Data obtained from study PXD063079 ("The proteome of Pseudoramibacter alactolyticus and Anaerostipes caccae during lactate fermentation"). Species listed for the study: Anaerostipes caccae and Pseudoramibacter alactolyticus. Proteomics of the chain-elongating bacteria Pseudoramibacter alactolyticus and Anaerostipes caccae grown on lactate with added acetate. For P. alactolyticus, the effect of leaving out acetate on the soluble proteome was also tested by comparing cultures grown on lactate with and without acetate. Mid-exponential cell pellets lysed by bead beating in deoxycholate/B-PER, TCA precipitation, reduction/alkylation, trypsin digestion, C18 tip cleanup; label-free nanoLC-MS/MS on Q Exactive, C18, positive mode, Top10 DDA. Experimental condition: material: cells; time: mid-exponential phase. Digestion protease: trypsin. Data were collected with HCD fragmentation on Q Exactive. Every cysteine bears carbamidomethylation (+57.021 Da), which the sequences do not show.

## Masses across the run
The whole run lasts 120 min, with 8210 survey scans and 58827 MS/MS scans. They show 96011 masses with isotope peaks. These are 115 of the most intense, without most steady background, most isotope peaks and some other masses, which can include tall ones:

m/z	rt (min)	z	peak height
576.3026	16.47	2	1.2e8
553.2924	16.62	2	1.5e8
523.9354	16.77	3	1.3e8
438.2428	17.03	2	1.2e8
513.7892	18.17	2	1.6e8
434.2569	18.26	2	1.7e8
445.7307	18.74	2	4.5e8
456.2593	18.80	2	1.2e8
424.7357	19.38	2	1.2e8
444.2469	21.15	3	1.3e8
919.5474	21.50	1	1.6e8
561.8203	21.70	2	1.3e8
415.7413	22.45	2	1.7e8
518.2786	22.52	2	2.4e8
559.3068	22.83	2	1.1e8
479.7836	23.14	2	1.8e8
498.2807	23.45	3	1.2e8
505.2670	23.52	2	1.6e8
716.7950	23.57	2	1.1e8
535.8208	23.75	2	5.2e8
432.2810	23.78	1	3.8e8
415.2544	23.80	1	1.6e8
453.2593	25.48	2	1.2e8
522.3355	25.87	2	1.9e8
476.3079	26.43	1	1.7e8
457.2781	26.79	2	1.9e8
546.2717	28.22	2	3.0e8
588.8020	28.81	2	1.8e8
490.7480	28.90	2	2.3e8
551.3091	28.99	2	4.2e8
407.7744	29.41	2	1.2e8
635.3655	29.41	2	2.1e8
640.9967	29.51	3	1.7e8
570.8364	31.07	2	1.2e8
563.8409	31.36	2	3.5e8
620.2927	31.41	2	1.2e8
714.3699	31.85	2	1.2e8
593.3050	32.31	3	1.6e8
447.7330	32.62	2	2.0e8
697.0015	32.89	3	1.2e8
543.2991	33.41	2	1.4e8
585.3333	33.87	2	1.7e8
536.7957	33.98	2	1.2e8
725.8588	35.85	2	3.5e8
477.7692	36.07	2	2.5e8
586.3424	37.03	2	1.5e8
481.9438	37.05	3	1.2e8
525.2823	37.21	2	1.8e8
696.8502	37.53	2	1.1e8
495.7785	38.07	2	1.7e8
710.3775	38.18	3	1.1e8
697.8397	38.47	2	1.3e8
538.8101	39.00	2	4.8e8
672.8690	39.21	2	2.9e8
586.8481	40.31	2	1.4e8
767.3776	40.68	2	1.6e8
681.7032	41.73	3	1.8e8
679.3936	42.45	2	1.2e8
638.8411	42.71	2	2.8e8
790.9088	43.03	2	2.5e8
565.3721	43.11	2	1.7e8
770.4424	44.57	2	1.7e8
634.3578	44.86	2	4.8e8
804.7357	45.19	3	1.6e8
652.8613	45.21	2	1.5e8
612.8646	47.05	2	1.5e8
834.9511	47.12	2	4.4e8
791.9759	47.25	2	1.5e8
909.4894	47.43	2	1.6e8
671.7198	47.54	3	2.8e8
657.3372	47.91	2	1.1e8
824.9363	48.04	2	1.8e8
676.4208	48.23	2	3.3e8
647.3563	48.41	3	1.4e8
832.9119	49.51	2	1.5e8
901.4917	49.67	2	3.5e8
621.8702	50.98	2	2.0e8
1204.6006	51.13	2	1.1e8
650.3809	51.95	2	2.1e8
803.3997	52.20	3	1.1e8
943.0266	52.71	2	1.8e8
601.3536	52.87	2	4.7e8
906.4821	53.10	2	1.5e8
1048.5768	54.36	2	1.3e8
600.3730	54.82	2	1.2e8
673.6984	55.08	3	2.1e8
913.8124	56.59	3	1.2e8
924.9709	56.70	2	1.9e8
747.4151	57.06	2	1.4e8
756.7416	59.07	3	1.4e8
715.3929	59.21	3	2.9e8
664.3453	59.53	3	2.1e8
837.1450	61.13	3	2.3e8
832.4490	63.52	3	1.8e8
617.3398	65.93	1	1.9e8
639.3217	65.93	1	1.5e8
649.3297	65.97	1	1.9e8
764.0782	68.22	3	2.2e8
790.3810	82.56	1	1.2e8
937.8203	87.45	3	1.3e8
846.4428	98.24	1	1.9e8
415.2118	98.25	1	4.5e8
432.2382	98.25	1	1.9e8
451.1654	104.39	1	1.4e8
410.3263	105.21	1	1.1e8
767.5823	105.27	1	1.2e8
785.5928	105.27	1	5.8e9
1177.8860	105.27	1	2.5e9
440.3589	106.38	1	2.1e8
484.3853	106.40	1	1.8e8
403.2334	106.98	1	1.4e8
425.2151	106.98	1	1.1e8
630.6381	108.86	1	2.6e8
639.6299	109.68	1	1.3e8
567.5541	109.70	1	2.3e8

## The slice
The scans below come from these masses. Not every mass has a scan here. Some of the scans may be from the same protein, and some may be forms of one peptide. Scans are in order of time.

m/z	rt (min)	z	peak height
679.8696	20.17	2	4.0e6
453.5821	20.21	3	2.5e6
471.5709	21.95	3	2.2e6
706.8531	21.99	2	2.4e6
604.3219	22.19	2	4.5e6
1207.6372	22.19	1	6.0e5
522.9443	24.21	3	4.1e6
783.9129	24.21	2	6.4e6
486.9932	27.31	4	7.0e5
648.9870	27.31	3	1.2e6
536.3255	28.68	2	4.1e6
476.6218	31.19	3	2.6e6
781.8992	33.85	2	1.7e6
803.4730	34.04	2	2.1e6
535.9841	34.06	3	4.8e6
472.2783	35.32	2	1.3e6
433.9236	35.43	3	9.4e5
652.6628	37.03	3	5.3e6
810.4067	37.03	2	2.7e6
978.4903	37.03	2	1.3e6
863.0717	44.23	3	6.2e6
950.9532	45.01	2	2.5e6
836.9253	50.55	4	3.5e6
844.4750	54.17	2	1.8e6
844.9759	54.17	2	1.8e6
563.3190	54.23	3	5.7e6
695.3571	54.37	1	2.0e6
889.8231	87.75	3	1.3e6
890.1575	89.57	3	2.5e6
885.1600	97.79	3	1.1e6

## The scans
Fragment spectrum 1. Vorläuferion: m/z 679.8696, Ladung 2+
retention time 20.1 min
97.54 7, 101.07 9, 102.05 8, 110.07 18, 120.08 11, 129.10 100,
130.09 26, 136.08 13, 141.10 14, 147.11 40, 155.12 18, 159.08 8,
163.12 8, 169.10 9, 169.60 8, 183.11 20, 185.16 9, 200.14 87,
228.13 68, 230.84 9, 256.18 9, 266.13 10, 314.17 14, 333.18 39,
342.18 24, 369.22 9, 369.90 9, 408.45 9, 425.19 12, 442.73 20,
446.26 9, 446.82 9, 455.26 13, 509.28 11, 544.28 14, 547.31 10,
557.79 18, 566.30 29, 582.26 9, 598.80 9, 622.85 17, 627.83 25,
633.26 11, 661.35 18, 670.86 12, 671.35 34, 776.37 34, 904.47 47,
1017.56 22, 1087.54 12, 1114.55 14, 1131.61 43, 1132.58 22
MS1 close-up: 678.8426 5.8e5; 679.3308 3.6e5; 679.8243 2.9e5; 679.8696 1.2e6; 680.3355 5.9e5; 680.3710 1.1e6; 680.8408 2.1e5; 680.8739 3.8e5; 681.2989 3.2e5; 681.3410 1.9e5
Annotated peaks:
147.11	y1 +K
333.18	y3 +GE
446.26	y4 +I
547.31	y5 +T
661.35	y6 +N
776.37	y7 +D
904.47	y8 +K
1017.56	y9 +L
509.28	y9^2
1131.61	y10 +N
566.30	y10^2
622.85	y11^2 +L
228.13	b2 +NL
342.18	b3 +N
455.26	b4 +L
129.10	y1-18
130.09	y1-17
557.79	y10-17^2
200.14	a2
670.86	precursor-18^2
671.35	precursor-17^2
102.05	immonium E
Rank 1: NLNLKDNTIGEK [confident, 99%]
Protein: Trans-2-enoyl-CoA reductase [NADH] (fabV, B0MCC2, Anaerostipes caccae)

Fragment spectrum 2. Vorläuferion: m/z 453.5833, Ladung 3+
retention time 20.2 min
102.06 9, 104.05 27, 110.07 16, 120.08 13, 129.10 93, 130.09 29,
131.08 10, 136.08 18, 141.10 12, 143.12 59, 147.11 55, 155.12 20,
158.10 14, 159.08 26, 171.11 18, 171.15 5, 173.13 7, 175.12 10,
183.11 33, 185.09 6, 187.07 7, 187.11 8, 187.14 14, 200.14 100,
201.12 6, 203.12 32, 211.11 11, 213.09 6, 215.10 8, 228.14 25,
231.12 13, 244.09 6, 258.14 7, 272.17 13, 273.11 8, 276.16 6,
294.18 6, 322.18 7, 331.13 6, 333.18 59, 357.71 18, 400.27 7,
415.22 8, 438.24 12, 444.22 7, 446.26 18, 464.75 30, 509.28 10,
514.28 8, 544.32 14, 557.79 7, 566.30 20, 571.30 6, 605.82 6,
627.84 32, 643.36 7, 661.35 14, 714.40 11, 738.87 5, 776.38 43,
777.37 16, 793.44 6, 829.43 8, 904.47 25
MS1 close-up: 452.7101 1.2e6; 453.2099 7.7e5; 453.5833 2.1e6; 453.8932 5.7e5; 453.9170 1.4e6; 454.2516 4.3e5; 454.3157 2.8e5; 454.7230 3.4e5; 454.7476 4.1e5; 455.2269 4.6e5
The same neutral mass as scan 1, at another charge and at about the same time. Recurring here: scan 1's y1, y3, y4, y6, y7, y8, y9^2 and y10^2.
Annotated peaks:
147.11	y1 +K
276.16	y2 +E
333.18	y3 +G
446.26	y4 +I
661.35	y6 +NT
776.38	y7 +D
904.47	y8 +K
509.28	y9^2 +L
566.30	y10^2 +N
228.14	b2 +NL
129.10	y1-18
130.09	y1-17
258.14	y2-18
444.22	y8-17^2
557.79	y10-17^2
211.11	b2-17
438.24	b4-17
200.14	a2
331.13	int(DNT)
102.06	immonium E
Rank 1: NLNLKDNTIGEK [confident, 99%]
Protein: Trans-2-enoyl-CoA reductase [NADH] (fabV, B0MCC2, Anaerostipes caccae)

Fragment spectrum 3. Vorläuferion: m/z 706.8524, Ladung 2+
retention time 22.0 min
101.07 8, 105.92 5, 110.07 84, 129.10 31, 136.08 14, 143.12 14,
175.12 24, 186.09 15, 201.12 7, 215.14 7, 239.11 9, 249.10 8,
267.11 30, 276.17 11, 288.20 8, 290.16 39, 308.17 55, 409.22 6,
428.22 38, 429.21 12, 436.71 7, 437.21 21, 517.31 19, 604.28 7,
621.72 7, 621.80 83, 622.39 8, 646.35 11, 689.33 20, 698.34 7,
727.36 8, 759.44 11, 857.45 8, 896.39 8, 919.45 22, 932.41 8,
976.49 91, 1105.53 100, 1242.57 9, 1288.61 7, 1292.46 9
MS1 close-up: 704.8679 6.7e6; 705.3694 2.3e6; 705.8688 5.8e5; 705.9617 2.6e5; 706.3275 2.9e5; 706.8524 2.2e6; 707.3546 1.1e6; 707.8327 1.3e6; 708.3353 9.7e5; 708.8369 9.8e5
Annotated peaks:
175.12	y1 +R
276.17	y2 +T
517.31	y4 +QI
646.35	y5 +E
759.44	y6 +I
976.49	y8 +GC
1105.53	y9 +E
1242.57	y10 +H
621.80	y10^2
308.17	b3 +GLH
437.21	b4 +E
896.39	b8
290.16	b3-18
143.12	a2
409.22	a4
698.34	precursor-17^2
215.14	int(IT)
239.11	int(HE-28)
249.10	int(HE-18)
267.11	int(HE)
101.07	immonium Q
110.07	immonium H
Rank 1: GLHEGCIEQITR [confident, 99%]
Protein: Trans-2-enoyl-CoA reductase [NADH] (fabV, B0MCC2, Anaerostipes caccae)

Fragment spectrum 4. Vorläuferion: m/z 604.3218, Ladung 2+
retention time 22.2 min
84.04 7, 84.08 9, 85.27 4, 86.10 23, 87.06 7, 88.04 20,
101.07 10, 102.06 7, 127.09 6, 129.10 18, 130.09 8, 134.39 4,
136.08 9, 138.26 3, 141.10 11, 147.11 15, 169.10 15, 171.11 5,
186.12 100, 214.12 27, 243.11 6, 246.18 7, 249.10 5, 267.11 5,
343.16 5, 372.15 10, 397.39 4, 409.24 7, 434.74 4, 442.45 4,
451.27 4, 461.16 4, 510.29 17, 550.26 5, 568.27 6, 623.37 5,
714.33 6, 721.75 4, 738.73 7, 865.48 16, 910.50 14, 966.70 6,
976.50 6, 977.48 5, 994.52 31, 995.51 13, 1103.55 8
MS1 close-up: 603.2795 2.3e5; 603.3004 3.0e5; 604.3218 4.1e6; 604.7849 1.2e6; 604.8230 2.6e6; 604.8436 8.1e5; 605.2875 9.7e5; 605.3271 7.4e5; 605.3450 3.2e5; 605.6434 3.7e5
Annotated peaks:
147.11	y1 +K
246.18	y2 +V
409.24	y3 +Y
510.29	y4 +T
623.37	y5 +I
865.48	y7 +NQ
994.52	y8 +E
214.12	b2 +NV
343.16	b3 +E
129.10	y1-18
130.09	y1-17
976.50	y8-18
977.48	y8-17
87.06	a1
186.12	a2
243.11	int(NQ)
372.15	int(ENQ)
84.04	immonium E-18
84.08	immonium K-17
86.10	immonium L/I
101.07	immonium Q
102.06	immonium E
136.08	immonium Y
Rank 1: NVENQITYVK [confident, 99%]
Protein: Trans-2-enoyl-CoA reductase [NADH] (fabV, B0MCC2, Anaerostipes caccae)

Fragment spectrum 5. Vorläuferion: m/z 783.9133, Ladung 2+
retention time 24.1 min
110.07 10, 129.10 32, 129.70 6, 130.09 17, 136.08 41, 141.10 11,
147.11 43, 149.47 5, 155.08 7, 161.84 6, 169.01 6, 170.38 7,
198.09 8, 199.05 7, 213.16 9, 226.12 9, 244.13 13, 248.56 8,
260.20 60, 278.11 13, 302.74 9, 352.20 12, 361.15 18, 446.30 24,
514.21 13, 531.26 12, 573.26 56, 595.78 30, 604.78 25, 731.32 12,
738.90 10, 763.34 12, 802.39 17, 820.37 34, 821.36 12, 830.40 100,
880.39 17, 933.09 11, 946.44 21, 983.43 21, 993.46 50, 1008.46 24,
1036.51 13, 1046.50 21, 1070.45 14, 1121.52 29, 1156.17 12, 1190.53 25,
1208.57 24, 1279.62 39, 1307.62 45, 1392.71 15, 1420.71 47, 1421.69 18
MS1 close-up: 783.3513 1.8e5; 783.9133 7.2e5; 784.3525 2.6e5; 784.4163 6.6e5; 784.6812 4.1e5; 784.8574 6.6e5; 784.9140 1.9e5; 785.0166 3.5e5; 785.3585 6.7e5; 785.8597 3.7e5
Annotated peaks:
147.11	y1 +K
260.20	y2 +L
446.30	y4 +SV
573.26	b5
731.32	b7 +GT
830.40	b8 +V
993.46	b9 +Y
1121.52	b10 +Q
604.78	b11^2 +S
1307.62	b12 +V
1420.71	b13 +L
129.10	y1-18
130.09	y1-17
1392.71	y13-18
1190.53	b11-18
595.78	b11-18^2
1279.62	a12
213.16	int(VL)
136.08	immonium Y
Rank 1: RTAEDGTVYQSVLK [confident, 99%]
Protein: Trans-2-enoyl-CoA reductase [NADH] (fabV, B0MCC2, Anaerostipes caccae)

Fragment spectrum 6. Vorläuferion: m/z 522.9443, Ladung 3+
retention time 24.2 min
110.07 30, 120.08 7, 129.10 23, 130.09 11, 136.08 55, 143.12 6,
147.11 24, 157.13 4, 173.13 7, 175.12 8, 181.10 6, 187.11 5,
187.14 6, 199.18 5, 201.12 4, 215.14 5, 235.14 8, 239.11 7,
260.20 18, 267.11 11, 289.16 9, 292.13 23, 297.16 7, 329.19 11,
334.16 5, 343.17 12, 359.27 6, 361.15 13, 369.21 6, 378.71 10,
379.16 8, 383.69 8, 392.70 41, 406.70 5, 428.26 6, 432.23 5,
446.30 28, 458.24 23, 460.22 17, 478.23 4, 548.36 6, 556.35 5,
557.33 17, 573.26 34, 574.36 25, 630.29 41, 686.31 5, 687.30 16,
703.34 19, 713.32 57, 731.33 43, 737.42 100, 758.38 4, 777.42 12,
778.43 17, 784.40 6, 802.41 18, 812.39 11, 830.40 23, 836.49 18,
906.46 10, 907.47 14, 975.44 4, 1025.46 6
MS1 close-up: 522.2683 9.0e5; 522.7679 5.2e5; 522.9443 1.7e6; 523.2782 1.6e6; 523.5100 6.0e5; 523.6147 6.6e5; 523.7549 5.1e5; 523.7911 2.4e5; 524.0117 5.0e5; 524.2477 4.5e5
Same neutral mass as scan 5, in a different charge state and at about the same time. The peaks in common include scan 5's b5, b7, b8, y1, y2 and y4.
Annotated peaks:
147.11	y1 +K
260.20	y2 +L
359.27	y3 +V
446.30	y4 +S
574.36	y5 +Q
737.42	y6 +Y
369.21	y6^2
836.49	y7 +V
329.19	b3 +RTA
458.24	b4 +E
573.26	b5 +D
630.29	b6 +G
731.33	b7 +T
830.40	b8 +V
129.10	y1-18
130.09	y1-17
215.14	y4-17^2
556.35	y5-18
557.33	y5-17
713.32	b7-18
812.39	b8-18
406.70	b8-18^2
703.34	a7
802.41	a8
173.13	int(TV-28)
187.11	int(SV)
201.12	int(TV)
292.13	int(YQ)
361.15	int(YQS-18)
379.16	int(YQS)
478.23	int(VYQS)
136.08	immonium Y
Rank 1: RTAEDGTVYQSVLK [confident, 99%]
Protein: Trans-2-enoyl-CoA reductase [NADH] (fabV, B0MCC2, Anaerostipes caccae)

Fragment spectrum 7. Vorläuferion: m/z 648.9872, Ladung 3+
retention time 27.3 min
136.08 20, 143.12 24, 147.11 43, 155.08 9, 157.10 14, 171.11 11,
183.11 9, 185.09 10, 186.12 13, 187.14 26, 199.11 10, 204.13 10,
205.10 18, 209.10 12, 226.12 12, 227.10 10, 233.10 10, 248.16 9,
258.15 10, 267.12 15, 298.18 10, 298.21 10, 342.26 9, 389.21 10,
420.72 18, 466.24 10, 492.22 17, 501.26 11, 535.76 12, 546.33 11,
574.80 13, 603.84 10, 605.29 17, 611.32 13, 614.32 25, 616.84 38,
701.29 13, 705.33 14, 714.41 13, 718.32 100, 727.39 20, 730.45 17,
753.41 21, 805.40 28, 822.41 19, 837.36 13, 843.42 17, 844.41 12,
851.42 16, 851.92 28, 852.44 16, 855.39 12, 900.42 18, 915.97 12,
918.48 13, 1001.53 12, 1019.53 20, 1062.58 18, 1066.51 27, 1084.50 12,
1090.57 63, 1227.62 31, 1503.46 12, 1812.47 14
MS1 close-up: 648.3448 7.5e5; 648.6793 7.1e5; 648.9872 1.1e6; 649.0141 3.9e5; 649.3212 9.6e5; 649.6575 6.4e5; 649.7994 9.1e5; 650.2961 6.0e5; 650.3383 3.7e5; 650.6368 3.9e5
Annotated peaks:
147.11	y1 +K
492.22	y4 +GCQ
718.32	y6 +PE
855.39	y7 +H
805.40	b6
918.48	b7 +L
1019.53	b8 +T
1090.57	b9 +A
1227.62	b10 +H
614.32	b10^2
258.15	y2-17
701.29	y6-17
837.36	y7-18
1001.53	b8-18
501.26	b8-18^2
1062.58	a9
Rank 1: VREFLCLTAHPEGCQK [probable, 90%]
Protein: Trans-2-enoyl-CoA reductase [NADH] (fabV, B0MCC2, Anaerostipes caccae)

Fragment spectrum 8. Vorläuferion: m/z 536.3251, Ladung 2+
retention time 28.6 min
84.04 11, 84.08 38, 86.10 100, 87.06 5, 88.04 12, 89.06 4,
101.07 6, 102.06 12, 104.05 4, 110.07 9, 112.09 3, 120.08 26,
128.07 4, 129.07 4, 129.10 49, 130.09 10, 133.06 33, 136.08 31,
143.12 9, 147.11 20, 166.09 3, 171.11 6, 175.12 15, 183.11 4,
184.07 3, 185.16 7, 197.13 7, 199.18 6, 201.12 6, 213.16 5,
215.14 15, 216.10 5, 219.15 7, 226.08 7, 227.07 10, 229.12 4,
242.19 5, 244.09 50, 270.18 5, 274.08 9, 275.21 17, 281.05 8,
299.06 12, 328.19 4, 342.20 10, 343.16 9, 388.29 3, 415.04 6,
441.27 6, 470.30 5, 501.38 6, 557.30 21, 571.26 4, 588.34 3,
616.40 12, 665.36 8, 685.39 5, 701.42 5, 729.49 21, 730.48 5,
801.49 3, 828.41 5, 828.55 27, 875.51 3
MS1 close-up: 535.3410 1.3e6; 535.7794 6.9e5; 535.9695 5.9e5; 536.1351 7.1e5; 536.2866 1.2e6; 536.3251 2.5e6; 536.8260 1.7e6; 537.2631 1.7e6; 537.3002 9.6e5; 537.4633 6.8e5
Annotated peaks:
147.11	y1 +K
275.21	y2 +K
388.29	y3 +I
501.38	y4 +L
616.40	y5 +D
729.49	y6 +I
828.55	y7 +V
244.09	b2 +DQ
343.16	b3 +V
571.26	b5 +ID
129.10	y1-18
130.09	y1-17
470.30	y8-17^2
226.08	b2-18
227.07	b2-17
88.04	a1
216.10	a2
185.16	int(VI-28)
201.12	int(ID-28)
213.16	int(VI)
229.12	int(ID)
242.19	int(IK)
328.19	int(VID)
342.20	int(IDL)
441.27	int(VIDL)
84.04	immonium Q-17
84.08	immonium K-17
86.10	immonium L/I
101.07	immonium Q
Rank 1: DQVIDLIKK [confident, 99%]
Protein: Trans-2-enoyl-CoA reductase [NADH] (fabV, B0MCC2, Anaerostipes caccae)

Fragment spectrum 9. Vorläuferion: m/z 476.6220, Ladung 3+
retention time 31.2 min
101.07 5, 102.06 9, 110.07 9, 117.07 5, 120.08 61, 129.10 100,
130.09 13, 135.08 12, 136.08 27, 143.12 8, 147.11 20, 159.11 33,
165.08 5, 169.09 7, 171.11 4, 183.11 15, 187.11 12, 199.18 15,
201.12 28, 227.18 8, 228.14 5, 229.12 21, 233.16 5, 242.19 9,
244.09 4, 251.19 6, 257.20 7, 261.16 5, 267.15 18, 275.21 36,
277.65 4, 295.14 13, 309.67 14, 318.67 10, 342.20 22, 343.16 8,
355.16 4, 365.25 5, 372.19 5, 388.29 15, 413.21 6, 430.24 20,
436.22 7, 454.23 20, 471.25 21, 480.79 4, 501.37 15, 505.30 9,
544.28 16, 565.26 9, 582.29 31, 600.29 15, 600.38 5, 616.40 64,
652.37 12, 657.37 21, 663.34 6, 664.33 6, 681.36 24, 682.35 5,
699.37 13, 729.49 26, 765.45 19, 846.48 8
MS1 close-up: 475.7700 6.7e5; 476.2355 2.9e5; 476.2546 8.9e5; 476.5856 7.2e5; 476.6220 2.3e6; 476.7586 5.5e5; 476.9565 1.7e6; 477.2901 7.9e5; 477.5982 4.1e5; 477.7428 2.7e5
Relative to scan 8, this peptide measures about 356.21 Da heavier. Shared peaks include scan 8's y1, y2, y3, y4, y5 and y6. Shifted by that mass: that scan's b2 to 600.29 (b5 here), b3 to 699.37 (b6 here).
Annotated peaks:
147.11	y1 +K
275.21	y2 +K
388.29	y3 +I
501.37	y4 +L
251.19	y4^2
616.40	y5 +D
729.49	y6 +I
365.25	y6^2
600.38	y10^2
229.12	b2 +EV
600.29	b5 +KDQ
699.37	b6 +V
129.10	y1-18
130.09	y1-17
257.20	y2-18
454.23	b4-18
582.29	b5-18
681.36	b6-18
102.06	a1
201.12	a2
342.20	int(IDL)
343.16	int(DQV)
372.19	int(KDQ)
471.25	int(VKDQ)
101.07	immonium Q
Rank 1: EVKDQVIDLIKK [confident, 99%]
Protein: Trans-2-enoyl-CoA reductase [NADH] (fabV, B0MCC2, Anaerostipes caccae)

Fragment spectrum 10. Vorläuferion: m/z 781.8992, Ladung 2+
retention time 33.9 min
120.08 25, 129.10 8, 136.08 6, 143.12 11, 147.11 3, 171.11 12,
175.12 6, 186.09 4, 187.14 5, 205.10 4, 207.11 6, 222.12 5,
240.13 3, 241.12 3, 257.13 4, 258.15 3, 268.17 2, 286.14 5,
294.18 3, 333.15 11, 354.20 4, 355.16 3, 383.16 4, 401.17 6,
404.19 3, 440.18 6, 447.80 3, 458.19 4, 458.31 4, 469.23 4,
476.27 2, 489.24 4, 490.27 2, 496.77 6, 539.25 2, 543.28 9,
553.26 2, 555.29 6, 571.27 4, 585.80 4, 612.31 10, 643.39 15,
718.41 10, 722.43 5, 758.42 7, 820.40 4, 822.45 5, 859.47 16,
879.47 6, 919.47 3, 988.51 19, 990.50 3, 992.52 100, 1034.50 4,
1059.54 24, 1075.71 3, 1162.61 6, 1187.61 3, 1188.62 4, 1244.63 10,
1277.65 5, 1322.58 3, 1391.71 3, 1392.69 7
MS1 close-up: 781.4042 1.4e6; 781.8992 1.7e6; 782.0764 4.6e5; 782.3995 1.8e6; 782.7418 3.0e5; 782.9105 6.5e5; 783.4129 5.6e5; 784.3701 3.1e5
Annotated peaks:
175.12	y1 +R
458.31	y4 +GLI
643.39	y6 +GQ
758.42	y7 +D
859.47	y8 +T
988.51	y9 +E
1059.54	y10 +A
1187.61	y11 +Q
1244.63	y12 +G
1391.71	y13 +F
171.11	b2 +AV
585.80	y11-17^2
143.12	a2
257.13	int(GQA)
333.15	int(FGQ)
404.19	int(FGQA)
120.08	immonium F
1188.62	y11 iso1
Rank 1: AVFGQAETDGQGLIR via the M+1 peak [probable, 90%]
Protein: Trans-2-enoyl-CoA reductase [NADH] (fabV, B0MCC2, Anaerostipes caccae)

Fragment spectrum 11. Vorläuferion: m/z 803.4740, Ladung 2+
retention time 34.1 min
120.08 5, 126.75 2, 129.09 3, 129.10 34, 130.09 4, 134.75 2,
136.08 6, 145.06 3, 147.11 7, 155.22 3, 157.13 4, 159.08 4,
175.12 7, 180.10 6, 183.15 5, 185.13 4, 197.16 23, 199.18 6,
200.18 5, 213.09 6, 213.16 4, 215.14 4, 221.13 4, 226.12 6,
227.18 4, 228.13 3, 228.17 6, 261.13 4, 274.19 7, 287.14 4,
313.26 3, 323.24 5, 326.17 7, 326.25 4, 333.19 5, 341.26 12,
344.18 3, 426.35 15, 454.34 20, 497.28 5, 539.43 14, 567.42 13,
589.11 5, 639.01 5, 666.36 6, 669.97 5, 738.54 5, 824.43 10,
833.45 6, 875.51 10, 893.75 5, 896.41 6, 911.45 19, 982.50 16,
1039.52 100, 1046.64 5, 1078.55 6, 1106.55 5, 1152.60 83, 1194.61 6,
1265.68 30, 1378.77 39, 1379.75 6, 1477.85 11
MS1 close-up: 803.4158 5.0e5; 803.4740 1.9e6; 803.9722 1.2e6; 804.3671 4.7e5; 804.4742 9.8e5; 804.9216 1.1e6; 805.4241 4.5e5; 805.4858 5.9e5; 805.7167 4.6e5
Annotated peaks:
175.12	y1 +R
333.19	y3 +AS
666.36	y6 +YGL
824.43	y8 +TG
982.50	y10 +AS
1039.52	y11 +G
1152.60	y12 +I
1265.68	y13 +I
1378.77	y14 +L
1477.85	y15 +V
228.17	b2 +KV
341.26	b3 +L
454.34	b4 +I
567.42	b5 +I
323.24	b3-18
200.18	a2
313.26	a3
426.35	a4
539.43	a5
157.13	int(LA-28)
159.08	int(AS)
185.13	int(LA)
199.18	int(LI-28)
213.16	int(VL)
227.18	int(LI)
326.25	int(VLI)
136.08	immonium Y
Rank 1: KVLIIGASTGYGLASR [confident, 99%]
Protein: Trans-2-enoyl-CoA reductase [NADH] (fabV, B0MCC2, Anaerostipes caccae)

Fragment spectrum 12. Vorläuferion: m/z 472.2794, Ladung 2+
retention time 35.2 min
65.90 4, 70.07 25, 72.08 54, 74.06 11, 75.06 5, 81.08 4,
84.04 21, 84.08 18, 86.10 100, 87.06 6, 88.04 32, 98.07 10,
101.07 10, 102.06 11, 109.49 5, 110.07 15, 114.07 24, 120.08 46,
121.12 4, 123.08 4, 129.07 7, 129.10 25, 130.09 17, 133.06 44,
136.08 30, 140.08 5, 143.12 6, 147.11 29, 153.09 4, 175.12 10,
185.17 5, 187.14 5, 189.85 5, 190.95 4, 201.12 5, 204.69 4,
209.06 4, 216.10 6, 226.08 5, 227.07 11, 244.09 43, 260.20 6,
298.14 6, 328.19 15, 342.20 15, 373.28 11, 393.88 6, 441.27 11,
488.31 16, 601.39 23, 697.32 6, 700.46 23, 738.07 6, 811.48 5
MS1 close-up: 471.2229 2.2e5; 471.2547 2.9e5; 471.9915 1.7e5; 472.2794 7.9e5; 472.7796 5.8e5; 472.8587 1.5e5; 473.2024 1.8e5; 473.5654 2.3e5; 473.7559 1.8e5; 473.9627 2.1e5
Against scan 8, this peptide measures about 128.09 Da lighter. Shared peaks include scan 8's b2 and y1. Shifted by that mass: scan 8's y3 to 260.20 (y2 here), y4 to 373.28 (y3 here), y5 to 488.31 (y4 here), y6 to 601.39 (y5 here), y7 to 700.46 (y6 here).
Annotated peaks:
147.11	y1 +K
260.20	y2 +I
373.28	y3 +L
488.31	y4 +D
601.39	y5 +I
700.46	y6 +V
244.09	b2 +DQ
129.10	y1-18
130.09	y1-17
226.08	b2-18
227.07	b2-17
88.04	a1
216.10	a2
328.19	int(VID)
342.20	int(IDL)
441.27	int(VIDL)
72.08	immonium V
84.04	immonium Q-17
84.08	immonium K-17
86.10	immonium L/I
101.07	immonium Q
Rank 1: DQVIDLIK [confident, 99%]
Protein: Trans-2-enoyl-CoA reductase [NADH] (fabV, B0MCC2, Anaerostipes caccae)

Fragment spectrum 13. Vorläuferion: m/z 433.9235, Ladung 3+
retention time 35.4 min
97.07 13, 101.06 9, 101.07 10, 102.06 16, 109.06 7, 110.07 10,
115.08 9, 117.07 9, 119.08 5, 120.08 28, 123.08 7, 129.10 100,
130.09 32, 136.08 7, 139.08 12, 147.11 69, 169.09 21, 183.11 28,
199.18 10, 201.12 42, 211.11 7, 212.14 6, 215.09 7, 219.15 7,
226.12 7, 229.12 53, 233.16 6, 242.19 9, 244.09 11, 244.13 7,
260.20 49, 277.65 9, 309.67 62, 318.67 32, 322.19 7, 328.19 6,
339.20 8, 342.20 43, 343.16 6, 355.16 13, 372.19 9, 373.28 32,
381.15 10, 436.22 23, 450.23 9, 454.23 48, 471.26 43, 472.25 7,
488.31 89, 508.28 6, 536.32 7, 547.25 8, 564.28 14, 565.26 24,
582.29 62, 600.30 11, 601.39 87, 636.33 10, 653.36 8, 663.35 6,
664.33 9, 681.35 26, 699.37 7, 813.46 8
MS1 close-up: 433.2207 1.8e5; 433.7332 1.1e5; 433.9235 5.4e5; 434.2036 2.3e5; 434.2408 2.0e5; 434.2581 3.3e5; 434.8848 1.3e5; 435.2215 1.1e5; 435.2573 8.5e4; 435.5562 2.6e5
Against scan 9, the neutral mass is about 128.10 Da lighter. Recurring here: scan 9's b2, b5, b6 and y1. Shifted by that mass, divided by the ion's charge: scan 9's y3 to 260.20 (y2 here), y4 to 373.28 (y3 here), y5 to 488.31 (y4 here), y6 to 601.39 (y5 here), y10^2 to 536.32 (y9^2 here).
Annotated peaks:
147.11	y1 +K
260.20	y2 +I
373.28	y3 +L
488.31	y4 +D
601.39	y5 +I
536.32	y9^2
229.12	b2 +EV
600.30	b5 +KDQ
699.37	b6 +V
129.10	y1-18
130.09	y1-17
242.19	y2-18
211.11	b2-18
339.20	b3-18
454.23	b4-18
582.29	b5-18
681.35	b6-18
102.06	a1
201.12	a2
244.09	int(DQ)
244.13	int(KD)
328.19	int(VID)
342.20	int(IDL)
343.16	int(DQV)
372.19	int(KDQ)
471.26	int(VKDQ)
101.07	immonium Q
Rank 1: EVKDQVIDLIK [confident, 99%]
Protein: Trans-2-enoyl-CoA reductase [NADH] (fabV, B0MCC2, Anaerostipes caccae)

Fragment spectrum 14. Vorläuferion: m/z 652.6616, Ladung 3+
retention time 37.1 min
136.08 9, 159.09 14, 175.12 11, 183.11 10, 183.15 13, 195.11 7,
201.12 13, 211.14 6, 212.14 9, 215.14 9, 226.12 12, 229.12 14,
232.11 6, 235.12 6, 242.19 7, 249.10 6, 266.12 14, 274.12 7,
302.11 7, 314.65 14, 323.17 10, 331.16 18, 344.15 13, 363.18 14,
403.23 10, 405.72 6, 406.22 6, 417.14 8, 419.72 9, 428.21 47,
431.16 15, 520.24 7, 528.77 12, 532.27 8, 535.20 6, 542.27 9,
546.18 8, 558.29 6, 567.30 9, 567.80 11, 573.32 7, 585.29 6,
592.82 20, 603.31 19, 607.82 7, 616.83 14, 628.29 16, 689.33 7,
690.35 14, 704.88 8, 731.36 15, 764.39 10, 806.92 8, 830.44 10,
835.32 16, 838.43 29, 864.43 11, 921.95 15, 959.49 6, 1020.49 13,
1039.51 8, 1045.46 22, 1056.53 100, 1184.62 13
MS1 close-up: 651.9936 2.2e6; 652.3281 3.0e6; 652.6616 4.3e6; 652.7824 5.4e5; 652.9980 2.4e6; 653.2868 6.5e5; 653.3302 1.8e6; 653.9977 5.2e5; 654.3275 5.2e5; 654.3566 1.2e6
Annotated peaks:
175.12	y1 +R
403.23	y3 +VE
532.27	y4 +E
603.31	y5 +A
731.36	y6 +Q
830.44	y7 +V
959.49	y8 +E
1056.53	y9 +P
528.77	y9^2
1184.62	y10 +K
592.82	y10^2
806.92	y13^2 +WEL
864.43	y14^2 +D
921.95	y15^2 +D
229.12	b2 +LD
344.15	b3 +D
1039.51	y9-17
704.88	y12-18^2
201.12	a2
242.19	int(LK)
274.12	int(DW-28)
302.11	int(DW)
417.14	int(DDW)
428.21	int(EVQA)
431.16	int(DWE)
546.18	int(DDWE)
159.09	immonium W
Rank 1: LDDWELKPEVQAEVER [confident, 99%]
Protein: Trans-2-enoyl-CoA reductase [NADH] (fabV, B0MCC2, Anaerostipes caccae)

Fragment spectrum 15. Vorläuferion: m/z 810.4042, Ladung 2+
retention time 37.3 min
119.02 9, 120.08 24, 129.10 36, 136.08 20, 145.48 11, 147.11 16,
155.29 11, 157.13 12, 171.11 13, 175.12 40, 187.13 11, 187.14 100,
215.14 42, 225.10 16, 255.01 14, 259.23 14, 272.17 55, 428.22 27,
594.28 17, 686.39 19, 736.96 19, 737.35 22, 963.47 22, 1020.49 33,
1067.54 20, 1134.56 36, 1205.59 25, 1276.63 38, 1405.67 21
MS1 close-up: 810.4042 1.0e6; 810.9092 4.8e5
Annotated peaks:
147.11	y1 +K
1134.56	y10
1205.59	y11 +A
1276.63	y12 +A
1405.67	y13 +E
215.14	b2 +TI
129.10	y1-18
187.14	a2
Rank 1: TIEAATEEEVEATVK [probable, 90%]
Protein: Trans-2-enoyl-CoA reductase [NADH] (fabV, B0MCC2, Anaerostipes caccae)

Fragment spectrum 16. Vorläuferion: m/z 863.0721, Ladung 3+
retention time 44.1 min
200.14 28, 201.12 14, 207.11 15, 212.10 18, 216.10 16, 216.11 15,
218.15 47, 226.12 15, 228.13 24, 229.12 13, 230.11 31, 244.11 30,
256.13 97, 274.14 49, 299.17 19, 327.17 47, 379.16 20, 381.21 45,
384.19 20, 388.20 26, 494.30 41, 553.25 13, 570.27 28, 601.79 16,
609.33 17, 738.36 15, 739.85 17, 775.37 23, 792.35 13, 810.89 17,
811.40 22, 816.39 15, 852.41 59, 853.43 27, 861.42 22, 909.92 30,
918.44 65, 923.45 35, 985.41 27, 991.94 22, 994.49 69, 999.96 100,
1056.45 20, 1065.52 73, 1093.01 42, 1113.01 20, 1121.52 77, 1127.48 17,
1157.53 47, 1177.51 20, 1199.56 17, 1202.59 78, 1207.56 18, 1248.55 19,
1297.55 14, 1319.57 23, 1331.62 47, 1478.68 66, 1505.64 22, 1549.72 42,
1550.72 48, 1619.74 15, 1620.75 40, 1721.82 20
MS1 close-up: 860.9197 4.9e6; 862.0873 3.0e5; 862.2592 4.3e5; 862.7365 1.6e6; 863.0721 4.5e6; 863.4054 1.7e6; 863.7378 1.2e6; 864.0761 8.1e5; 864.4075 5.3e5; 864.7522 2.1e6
Annotated peaks:
218.15	y2 +AK
381.21	y3 +Y
494.30	y4 +L
609.33	y5 +D
738.36	y6 +E
852.41	y7 +N
923.45	y8 +A
994.49	y9 +A
1065.52	y10 +A
1202.59	y11 +H
601.79	y11^2
1331.62	y12 +E
1478.68	y13 +F
739.85	y13^2
1549.72	y14 +A
775.37	y14^2
1620.75	y15 +A
810.89	y15^2
1721.82	y16 +T
861.42	y16^2
918.44	y17^2 +N
999.96	y18^2 +Y
1093.01	y19^2 +W
1121.52	y20^2 +G
1207.56	y22^2 +TA
274.14	b3 +TAT
200.14	y2-18
201.12	y2-17
909.92	y17-17^2
1113.01	y20-17^2
256.13	b3-18
327.17	b4-18
384.19	b5-18
570.27	b6-18
212.10	int(TAG-18)
216.10	int(NT)
216.11	int(GW-28)
229.12	int(DL)
230.11	int(TAG)
244.11	int(GW)
379.16	int(YNT)
811.40	y15^2 iso1
1550.72	y14 iso1
Rank 1: TATAGWYNTAAFEHAAANEDLYAK via the M+1 peak [confident, 99%]
Protein: Trans-2-enoyl-CoA reductase [NADH] (fabV, B0MCC2, Anaerostipes caccae)

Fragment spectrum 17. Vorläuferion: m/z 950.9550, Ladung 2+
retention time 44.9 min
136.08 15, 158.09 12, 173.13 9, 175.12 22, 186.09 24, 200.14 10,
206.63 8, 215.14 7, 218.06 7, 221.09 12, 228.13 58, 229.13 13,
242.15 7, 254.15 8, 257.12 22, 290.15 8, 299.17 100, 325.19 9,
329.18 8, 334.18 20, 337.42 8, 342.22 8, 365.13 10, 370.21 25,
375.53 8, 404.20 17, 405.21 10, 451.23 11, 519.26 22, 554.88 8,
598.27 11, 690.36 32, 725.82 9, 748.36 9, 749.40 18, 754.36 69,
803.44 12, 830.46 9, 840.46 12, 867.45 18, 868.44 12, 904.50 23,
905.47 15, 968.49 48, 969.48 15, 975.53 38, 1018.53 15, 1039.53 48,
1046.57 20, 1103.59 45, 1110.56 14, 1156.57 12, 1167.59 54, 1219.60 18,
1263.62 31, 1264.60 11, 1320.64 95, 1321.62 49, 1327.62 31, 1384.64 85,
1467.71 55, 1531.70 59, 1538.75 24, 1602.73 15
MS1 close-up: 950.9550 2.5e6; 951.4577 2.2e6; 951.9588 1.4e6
Annotated peaks:
175.12	y1 +R
451.23	y3 +FE
598.27	y4 +M(ox)
754.36	y6 +GV
867.45	y7 +I
968.49	y8 +T
1039.53	y9 +A
1110.56	y10 +A
1167.59	y11 +G
1327.62	y12 +C
1384.64	y13 +G
1531.70	y14 +F
228.13	b2 +IN
299.17	b3 +A
370.21	b4 +A
158.09	y1-17
690.36	y6-64
803.44	y7-64
975.53	y9-64
1046.57	y10-64
1103.59	y11-64
1263.62	y12-64
1320.64	y13-64
1467.71	y14-64
1538.75	y15-64
200.14	a2
342.22	a4
186.09	int(NA)
215.14	int(TI)
218.06	int(GC)
257.12	int(NAA)
290.15	int(AAF)
404.20	int(NAAF)
Rank 1: INAAFGCGAATIGVM(ox)FER [confident, 99%]
Protein: Trans-2-enoyl-CoA reductase [NADH] (fabV, B0MCC2, Anaerostipes caccae)

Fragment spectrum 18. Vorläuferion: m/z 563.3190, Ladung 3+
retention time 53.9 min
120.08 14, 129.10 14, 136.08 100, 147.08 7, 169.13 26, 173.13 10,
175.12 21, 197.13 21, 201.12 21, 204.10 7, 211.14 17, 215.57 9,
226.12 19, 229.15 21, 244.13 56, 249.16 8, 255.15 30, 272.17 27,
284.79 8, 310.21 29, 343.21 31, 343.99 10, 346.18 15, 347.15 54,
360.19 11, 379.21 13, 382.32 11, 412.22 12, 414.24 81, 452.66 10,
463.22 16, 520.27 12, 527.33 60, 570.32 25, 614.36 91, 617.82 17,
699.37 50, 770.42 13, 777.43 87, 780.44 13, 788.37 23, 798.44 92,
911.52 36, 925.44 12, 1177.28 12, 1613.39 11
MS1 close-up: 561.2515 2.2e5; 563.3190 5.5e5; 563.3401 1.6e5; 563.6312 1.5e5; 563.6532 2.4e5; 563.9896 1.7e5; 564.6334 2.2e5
Annotated peaks:
175.12	y1 +R
272.17	y2 +P
343.21	y3 +A
414.24	y4 +A
527.33	y5 +L
614.36	y6 +S
777.43	y7 +Y
699.37	b7
798.44	b8 +V
911.52	b9 +I
255.15	y2-17
201.12	a2
136.08	immonium Y
Rank 1: DLGKVDAVIYSLAAPR [confident, 99%]
Protein: Trans-2-enoyl-CoA reductase [NADH] (fabV, B0MCC2, Anaerostipes caccae)

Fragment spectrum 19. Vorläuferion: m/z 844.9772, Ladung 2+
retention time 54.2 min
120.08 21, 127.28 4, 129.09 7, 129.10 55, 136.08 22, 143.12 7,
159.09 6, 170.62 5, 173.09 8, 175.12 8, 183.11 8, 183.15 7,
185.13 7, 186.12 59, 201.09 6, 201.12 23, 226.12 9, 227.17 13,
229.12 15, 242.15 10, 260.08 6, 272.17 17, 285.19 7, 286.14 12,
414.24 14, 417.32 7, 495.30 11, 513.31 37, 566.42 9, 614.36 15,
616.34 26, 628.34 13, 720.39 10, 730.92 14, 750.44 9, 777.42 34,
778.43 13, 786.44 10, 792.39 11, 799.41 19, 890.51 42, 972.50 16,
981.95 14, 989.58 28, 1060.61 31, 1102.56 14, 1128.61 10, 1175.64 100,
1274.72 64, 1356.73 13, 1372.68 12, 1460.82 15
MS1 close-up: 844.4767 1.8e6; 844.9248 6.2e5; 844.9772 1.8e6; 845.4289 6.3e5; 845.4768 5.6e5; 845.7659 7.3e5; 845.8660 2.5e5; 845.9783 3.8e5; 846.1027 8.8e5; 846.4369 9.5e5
Annotated peaks:
175.12	y1 +R
272.17	y2 +P
614.36	y6
777.42	y7 +Y
890.51	y8 +I
989.58	y9 +V
495.30	y9^2
1060.61	y10 +A
1175.64	y11 +D
229.12	b2 +DL
286.14	b3 +G
414.24	b4 +K
513.31	b5 +V
628.34	b6 +D
1274.72	b12
778.43	y15-17^2
201.12	a2
185.13	int(LA)
186.12	int(GK)
285.19	int(GKV)
136.08	immonium Y
Rank 1: DLGKVDAVIYSLAAPR via the M+1 peak [confident, 99%]
Protein: Trans-2-enoyl-CoA reductase [NADH] (fabV, B0MCC2, Anaerostipes caccae)

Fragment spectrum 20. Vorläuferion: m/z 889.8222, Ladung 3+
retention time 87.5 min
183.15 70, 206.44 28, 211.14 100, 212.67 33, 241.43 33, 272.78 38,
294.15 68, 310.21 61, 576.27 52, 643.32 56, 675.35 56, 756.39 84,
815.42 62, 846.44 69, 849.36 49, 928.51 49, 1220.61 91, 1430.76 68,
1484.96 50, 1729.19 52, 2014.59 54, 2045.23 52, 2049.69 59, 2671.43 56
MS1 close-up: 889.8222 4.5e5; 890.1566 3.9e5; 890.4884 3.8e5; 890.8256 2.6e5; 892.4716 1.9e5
Annotated peaks:
294.15	y2 +M(ox)K
643.32	y5 +YSV
756.39	y6 +L
1220.61	y10
1430.76	y12 +PL
815.42	b9
928.51	b10 +I
310.21	int(PIV)
Rank 1: GLVTQASSAIPIVPLYMAVLYSVM(ox)K [probable, 90%]
Protein: Trans-2-enoyl-CoA reductase [NADH] (fabV, B0MCC2, Anaerostipes caccae)

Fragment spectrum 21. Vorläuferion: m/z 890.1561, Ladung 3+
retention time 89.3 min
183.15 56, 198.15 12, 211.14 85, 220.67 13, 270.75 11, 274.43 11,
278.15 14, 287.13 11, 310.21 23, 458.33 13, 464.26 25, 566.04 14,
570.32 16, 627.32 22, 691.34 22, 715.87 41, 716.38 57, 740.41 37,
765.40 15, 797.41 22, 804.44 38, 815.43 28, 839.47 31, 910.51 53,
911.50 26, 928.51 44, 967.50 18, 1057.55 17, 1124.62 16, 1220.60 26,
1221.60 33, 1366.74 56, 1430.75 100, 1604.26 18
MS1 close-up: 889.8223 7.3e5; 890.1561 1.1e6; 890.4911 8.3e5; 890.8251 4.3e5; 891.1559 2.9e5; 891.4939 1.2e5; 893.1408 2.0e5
Annotated peaks:
278.15	y2 +MK
464.26	y4 +SV
627.32	y5 +Y
740.41	y6 +L
839.47	y7 +V
910.51	y8 +A
1057.55	y9 +M(ox)
1220.60	y10 +Y
1430.75	y12 +PL
715.87	y12^2
765.40	y13^2 +V
570.32	b6
815.43	b9 +SSA
928.51	b10 +I
797.41	b9-18
911.50	b10-17
183.15	int(IP-28)
211.14	int(IP)
287.13	int(QAS)
310.21	int(PIV)
716.38	y12^2 iso1
1221.60	y10 iso1
Rank 1: GLVTQASSAIPIVPLYM(ox)AVLYSVMK via the M+1 peak [confident, 99%]
Protein: Trans-2-enoyl-CoA reductase [NADH] (fabV, B0MCC2, Anaerostipes caccae)

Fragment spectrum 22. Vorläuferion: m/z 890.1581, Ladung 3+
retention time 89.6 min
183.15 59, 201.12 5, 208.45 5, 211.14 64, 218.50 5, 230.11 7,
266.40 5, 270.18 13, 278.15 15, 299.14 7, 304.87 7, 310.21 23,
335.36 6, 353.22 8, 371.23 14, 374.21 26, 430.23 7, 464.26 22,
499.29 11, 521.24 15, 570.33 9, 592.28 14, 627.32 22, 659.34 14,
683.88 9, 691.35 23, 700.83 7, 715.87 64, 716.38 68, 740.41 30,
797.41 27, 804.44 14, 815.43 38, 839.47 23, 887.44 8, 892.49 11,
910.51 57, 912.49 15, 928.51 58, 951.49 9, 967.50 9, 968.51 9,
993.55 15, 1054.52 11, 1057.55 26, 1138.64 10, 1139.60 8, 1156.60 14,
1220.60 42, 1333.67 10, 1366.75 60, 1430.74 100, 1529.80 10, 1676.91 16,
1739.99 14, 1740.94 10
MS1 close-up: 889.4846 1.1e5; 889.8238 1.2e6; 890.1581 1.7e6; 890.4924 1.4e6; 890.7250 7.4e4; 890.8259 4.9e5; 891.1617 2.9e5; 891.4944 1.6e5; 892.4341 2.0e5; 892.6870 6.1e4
Annotated peaks:
278.15	y2 +MK
464.26	y4 +SV
627.32	y5 +Y
740.41	y6 +L
839.47	y7 +V
910.51	y8 +A
1057.55	y9 +M(ox)
1220.60	y10 +Y
1333.67	y11 +L
1430.74	y12 +P
715.87	y12^2
1529.80	y13 +V
270.18	b3 +GLV
371.23	b4 +T
499.29	b5 +Q
570.33	b6 +A
815.43	b9 +SSA
928.51	b10 +I
1138.64	b12 +PI
892.49	y8-18
993.55	y9-64
1156.60	y10-64
1366.75	y12-64
353.22	b4-18
797.41	b9-18
1740.94	b17-17
183.15	int(IP-28)
201.12	int(VT)
211.14	int(IP)
230.11	int(TQ)
310.21	int(PIV)
374.21	int(PLY)
521.24	int(PLYM(ox))
592.28	int(PLYM(ox)A)
691.35	int(PLYM(ox)AV)
716.38	y12^2 iso1
Rank 1: GLVTQASSAIPIVPLYM(ox)AVLYSVMK via the M+1 peak [confident, 99%]
Protein: Trans-2-enoyl-CoA reductase [NADH] (fabV, B0MCC2, Anaerostipes caccae)

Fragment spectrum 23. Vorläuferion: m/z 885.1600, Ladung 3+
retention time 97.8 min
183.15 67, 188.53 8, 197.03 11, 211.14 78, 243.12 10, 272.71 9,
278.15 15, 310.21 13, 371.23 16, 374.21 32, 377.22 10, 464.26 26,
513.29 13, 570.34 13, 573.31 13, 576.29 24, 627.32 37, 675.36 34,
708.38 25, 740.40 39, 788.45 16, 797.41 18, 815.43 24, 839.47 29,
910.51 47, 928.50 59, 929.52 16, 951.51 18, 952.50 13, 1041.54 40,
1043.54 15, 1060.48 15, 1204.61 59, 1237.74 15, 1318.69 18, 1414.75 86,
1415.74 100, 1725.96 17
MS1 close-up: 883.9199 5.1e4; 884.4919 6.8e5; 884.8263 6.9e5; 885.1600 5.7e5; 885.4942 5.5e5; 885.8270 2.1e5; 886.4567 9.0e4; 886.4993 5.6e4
Annotated peaks:
278.15	y2 +MK
377.22	y3 +V
464.26	y4 +S
627.32	y5 +Y
740.40	y6 +L
839.47	y7 +V
910.51	y8 +A
1041.54	y9 +M
1204.61	y10 +Y
1414.75	y12 +PL
371.23	b4
815.43	b9
928.50	b10 +I
797.41	b9-18
183.15	int(IP-28)
211.14	int(IP)
310.21	int(PIV)
374.21	int(PLY)
576.29	int(PLYMA)
675.36	int(PLYMAV)
Rank 1: GLVTQASSAIPIVPLYMAVLYSVMK via the M+2 peak [confident, 99%]
Protein: Trans-2-enoyl-CoA reductase [NADH] (fabV, B0MCC2, Anaerostipes caccae)

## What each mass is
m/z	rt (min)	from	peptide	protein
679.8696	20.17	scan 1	NLNLKDNTIGEK	fabV
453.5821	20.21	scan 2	NLNLKDNTIGEK	fabV
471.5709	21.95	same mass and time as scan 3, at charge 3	GLHEGCIEQITR	fabV
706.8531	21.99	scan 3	GLHEGCIEQITR	fabV
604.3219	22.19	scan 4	NVENQITYVK	fabV
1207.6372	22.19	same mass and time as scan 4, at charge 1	NVENQITYVK	fabV
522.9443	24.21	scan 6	RTAEDGTVYQSVLK	fabV
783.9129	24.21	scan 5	RTAEDGTVYQSVLK	fabV
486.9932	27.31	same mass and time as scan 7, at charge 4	VREFLCLTAHPEGCQK	fabV
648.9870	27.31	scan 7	VREFLCLTAHPEGCQK	fabV
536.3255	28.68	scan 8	DQVIDLIKK	fabV
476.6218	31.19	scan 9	EVKDQVIDLIKK	fabV
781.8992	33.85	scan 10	AVFGQAETDGQGLIR via the M+1 peak	fabV
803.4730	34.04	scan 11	KVLIIGASTGYGLASR	fabV
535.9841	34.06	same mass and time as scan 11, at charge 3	KVLIIGASTGYGLASR	fabV
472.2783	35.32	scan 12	DQVIDLIK	fabV
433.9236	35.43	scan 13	EVKDQVIDLIK	fabV
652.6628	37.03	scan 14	LDDWELKPEVQAEVER	fabV
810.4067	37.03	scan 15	TIEAATEEEVEATVK	fabV
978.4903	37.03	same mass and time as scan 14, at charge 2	LDDWELKPEVQAEVER	fabV
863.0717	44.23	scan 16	TATAGWYNTAAFEHAAANEDLYAK via the M+1 peak	fabV
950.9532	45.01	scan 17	INAAFGCGAATIGVM(ox)FER	fabV
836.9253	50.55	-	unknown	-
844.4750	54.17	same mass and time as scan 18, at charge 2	DLGKVDAVIYSLAAPR	fabV
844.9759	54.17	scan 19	DLGKVDAVIYSLAAPR via the M+1 peak	fabV
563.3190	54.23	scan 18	DLGKVDAVIYSLAAPR	fabV
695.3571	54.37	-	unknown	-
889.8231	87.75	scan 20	GLVTQASSAIPIVPLYMAVLYSVM(ox)K	fabV
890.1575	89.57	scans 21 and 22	GLVTQASSAIPIVPLYM(ox)AVLYSVMK via the M+1 peak	fabV
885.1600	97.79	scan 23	GLVTQASSAIPIVPLYMAVLYSVMK via the M+2 peak	fabV

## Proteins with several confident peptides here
- Scans 1, 2, 3, 4, 5, 6, 7, 8, 9, 10, 11, 12, 13, 14, 15, 16, 17, 18, 19, 20, 21, 22 and 23: 17 peptides of Trans-2-enoyl-CoA reductase [NADH] (fabV, B0MCC2, Anaerostipes caccae). These scans cover residues 7-32, 43-76, 83-106, 116-157, 167-193, 271-295, 298-309 and 315-345 of its 398 residues.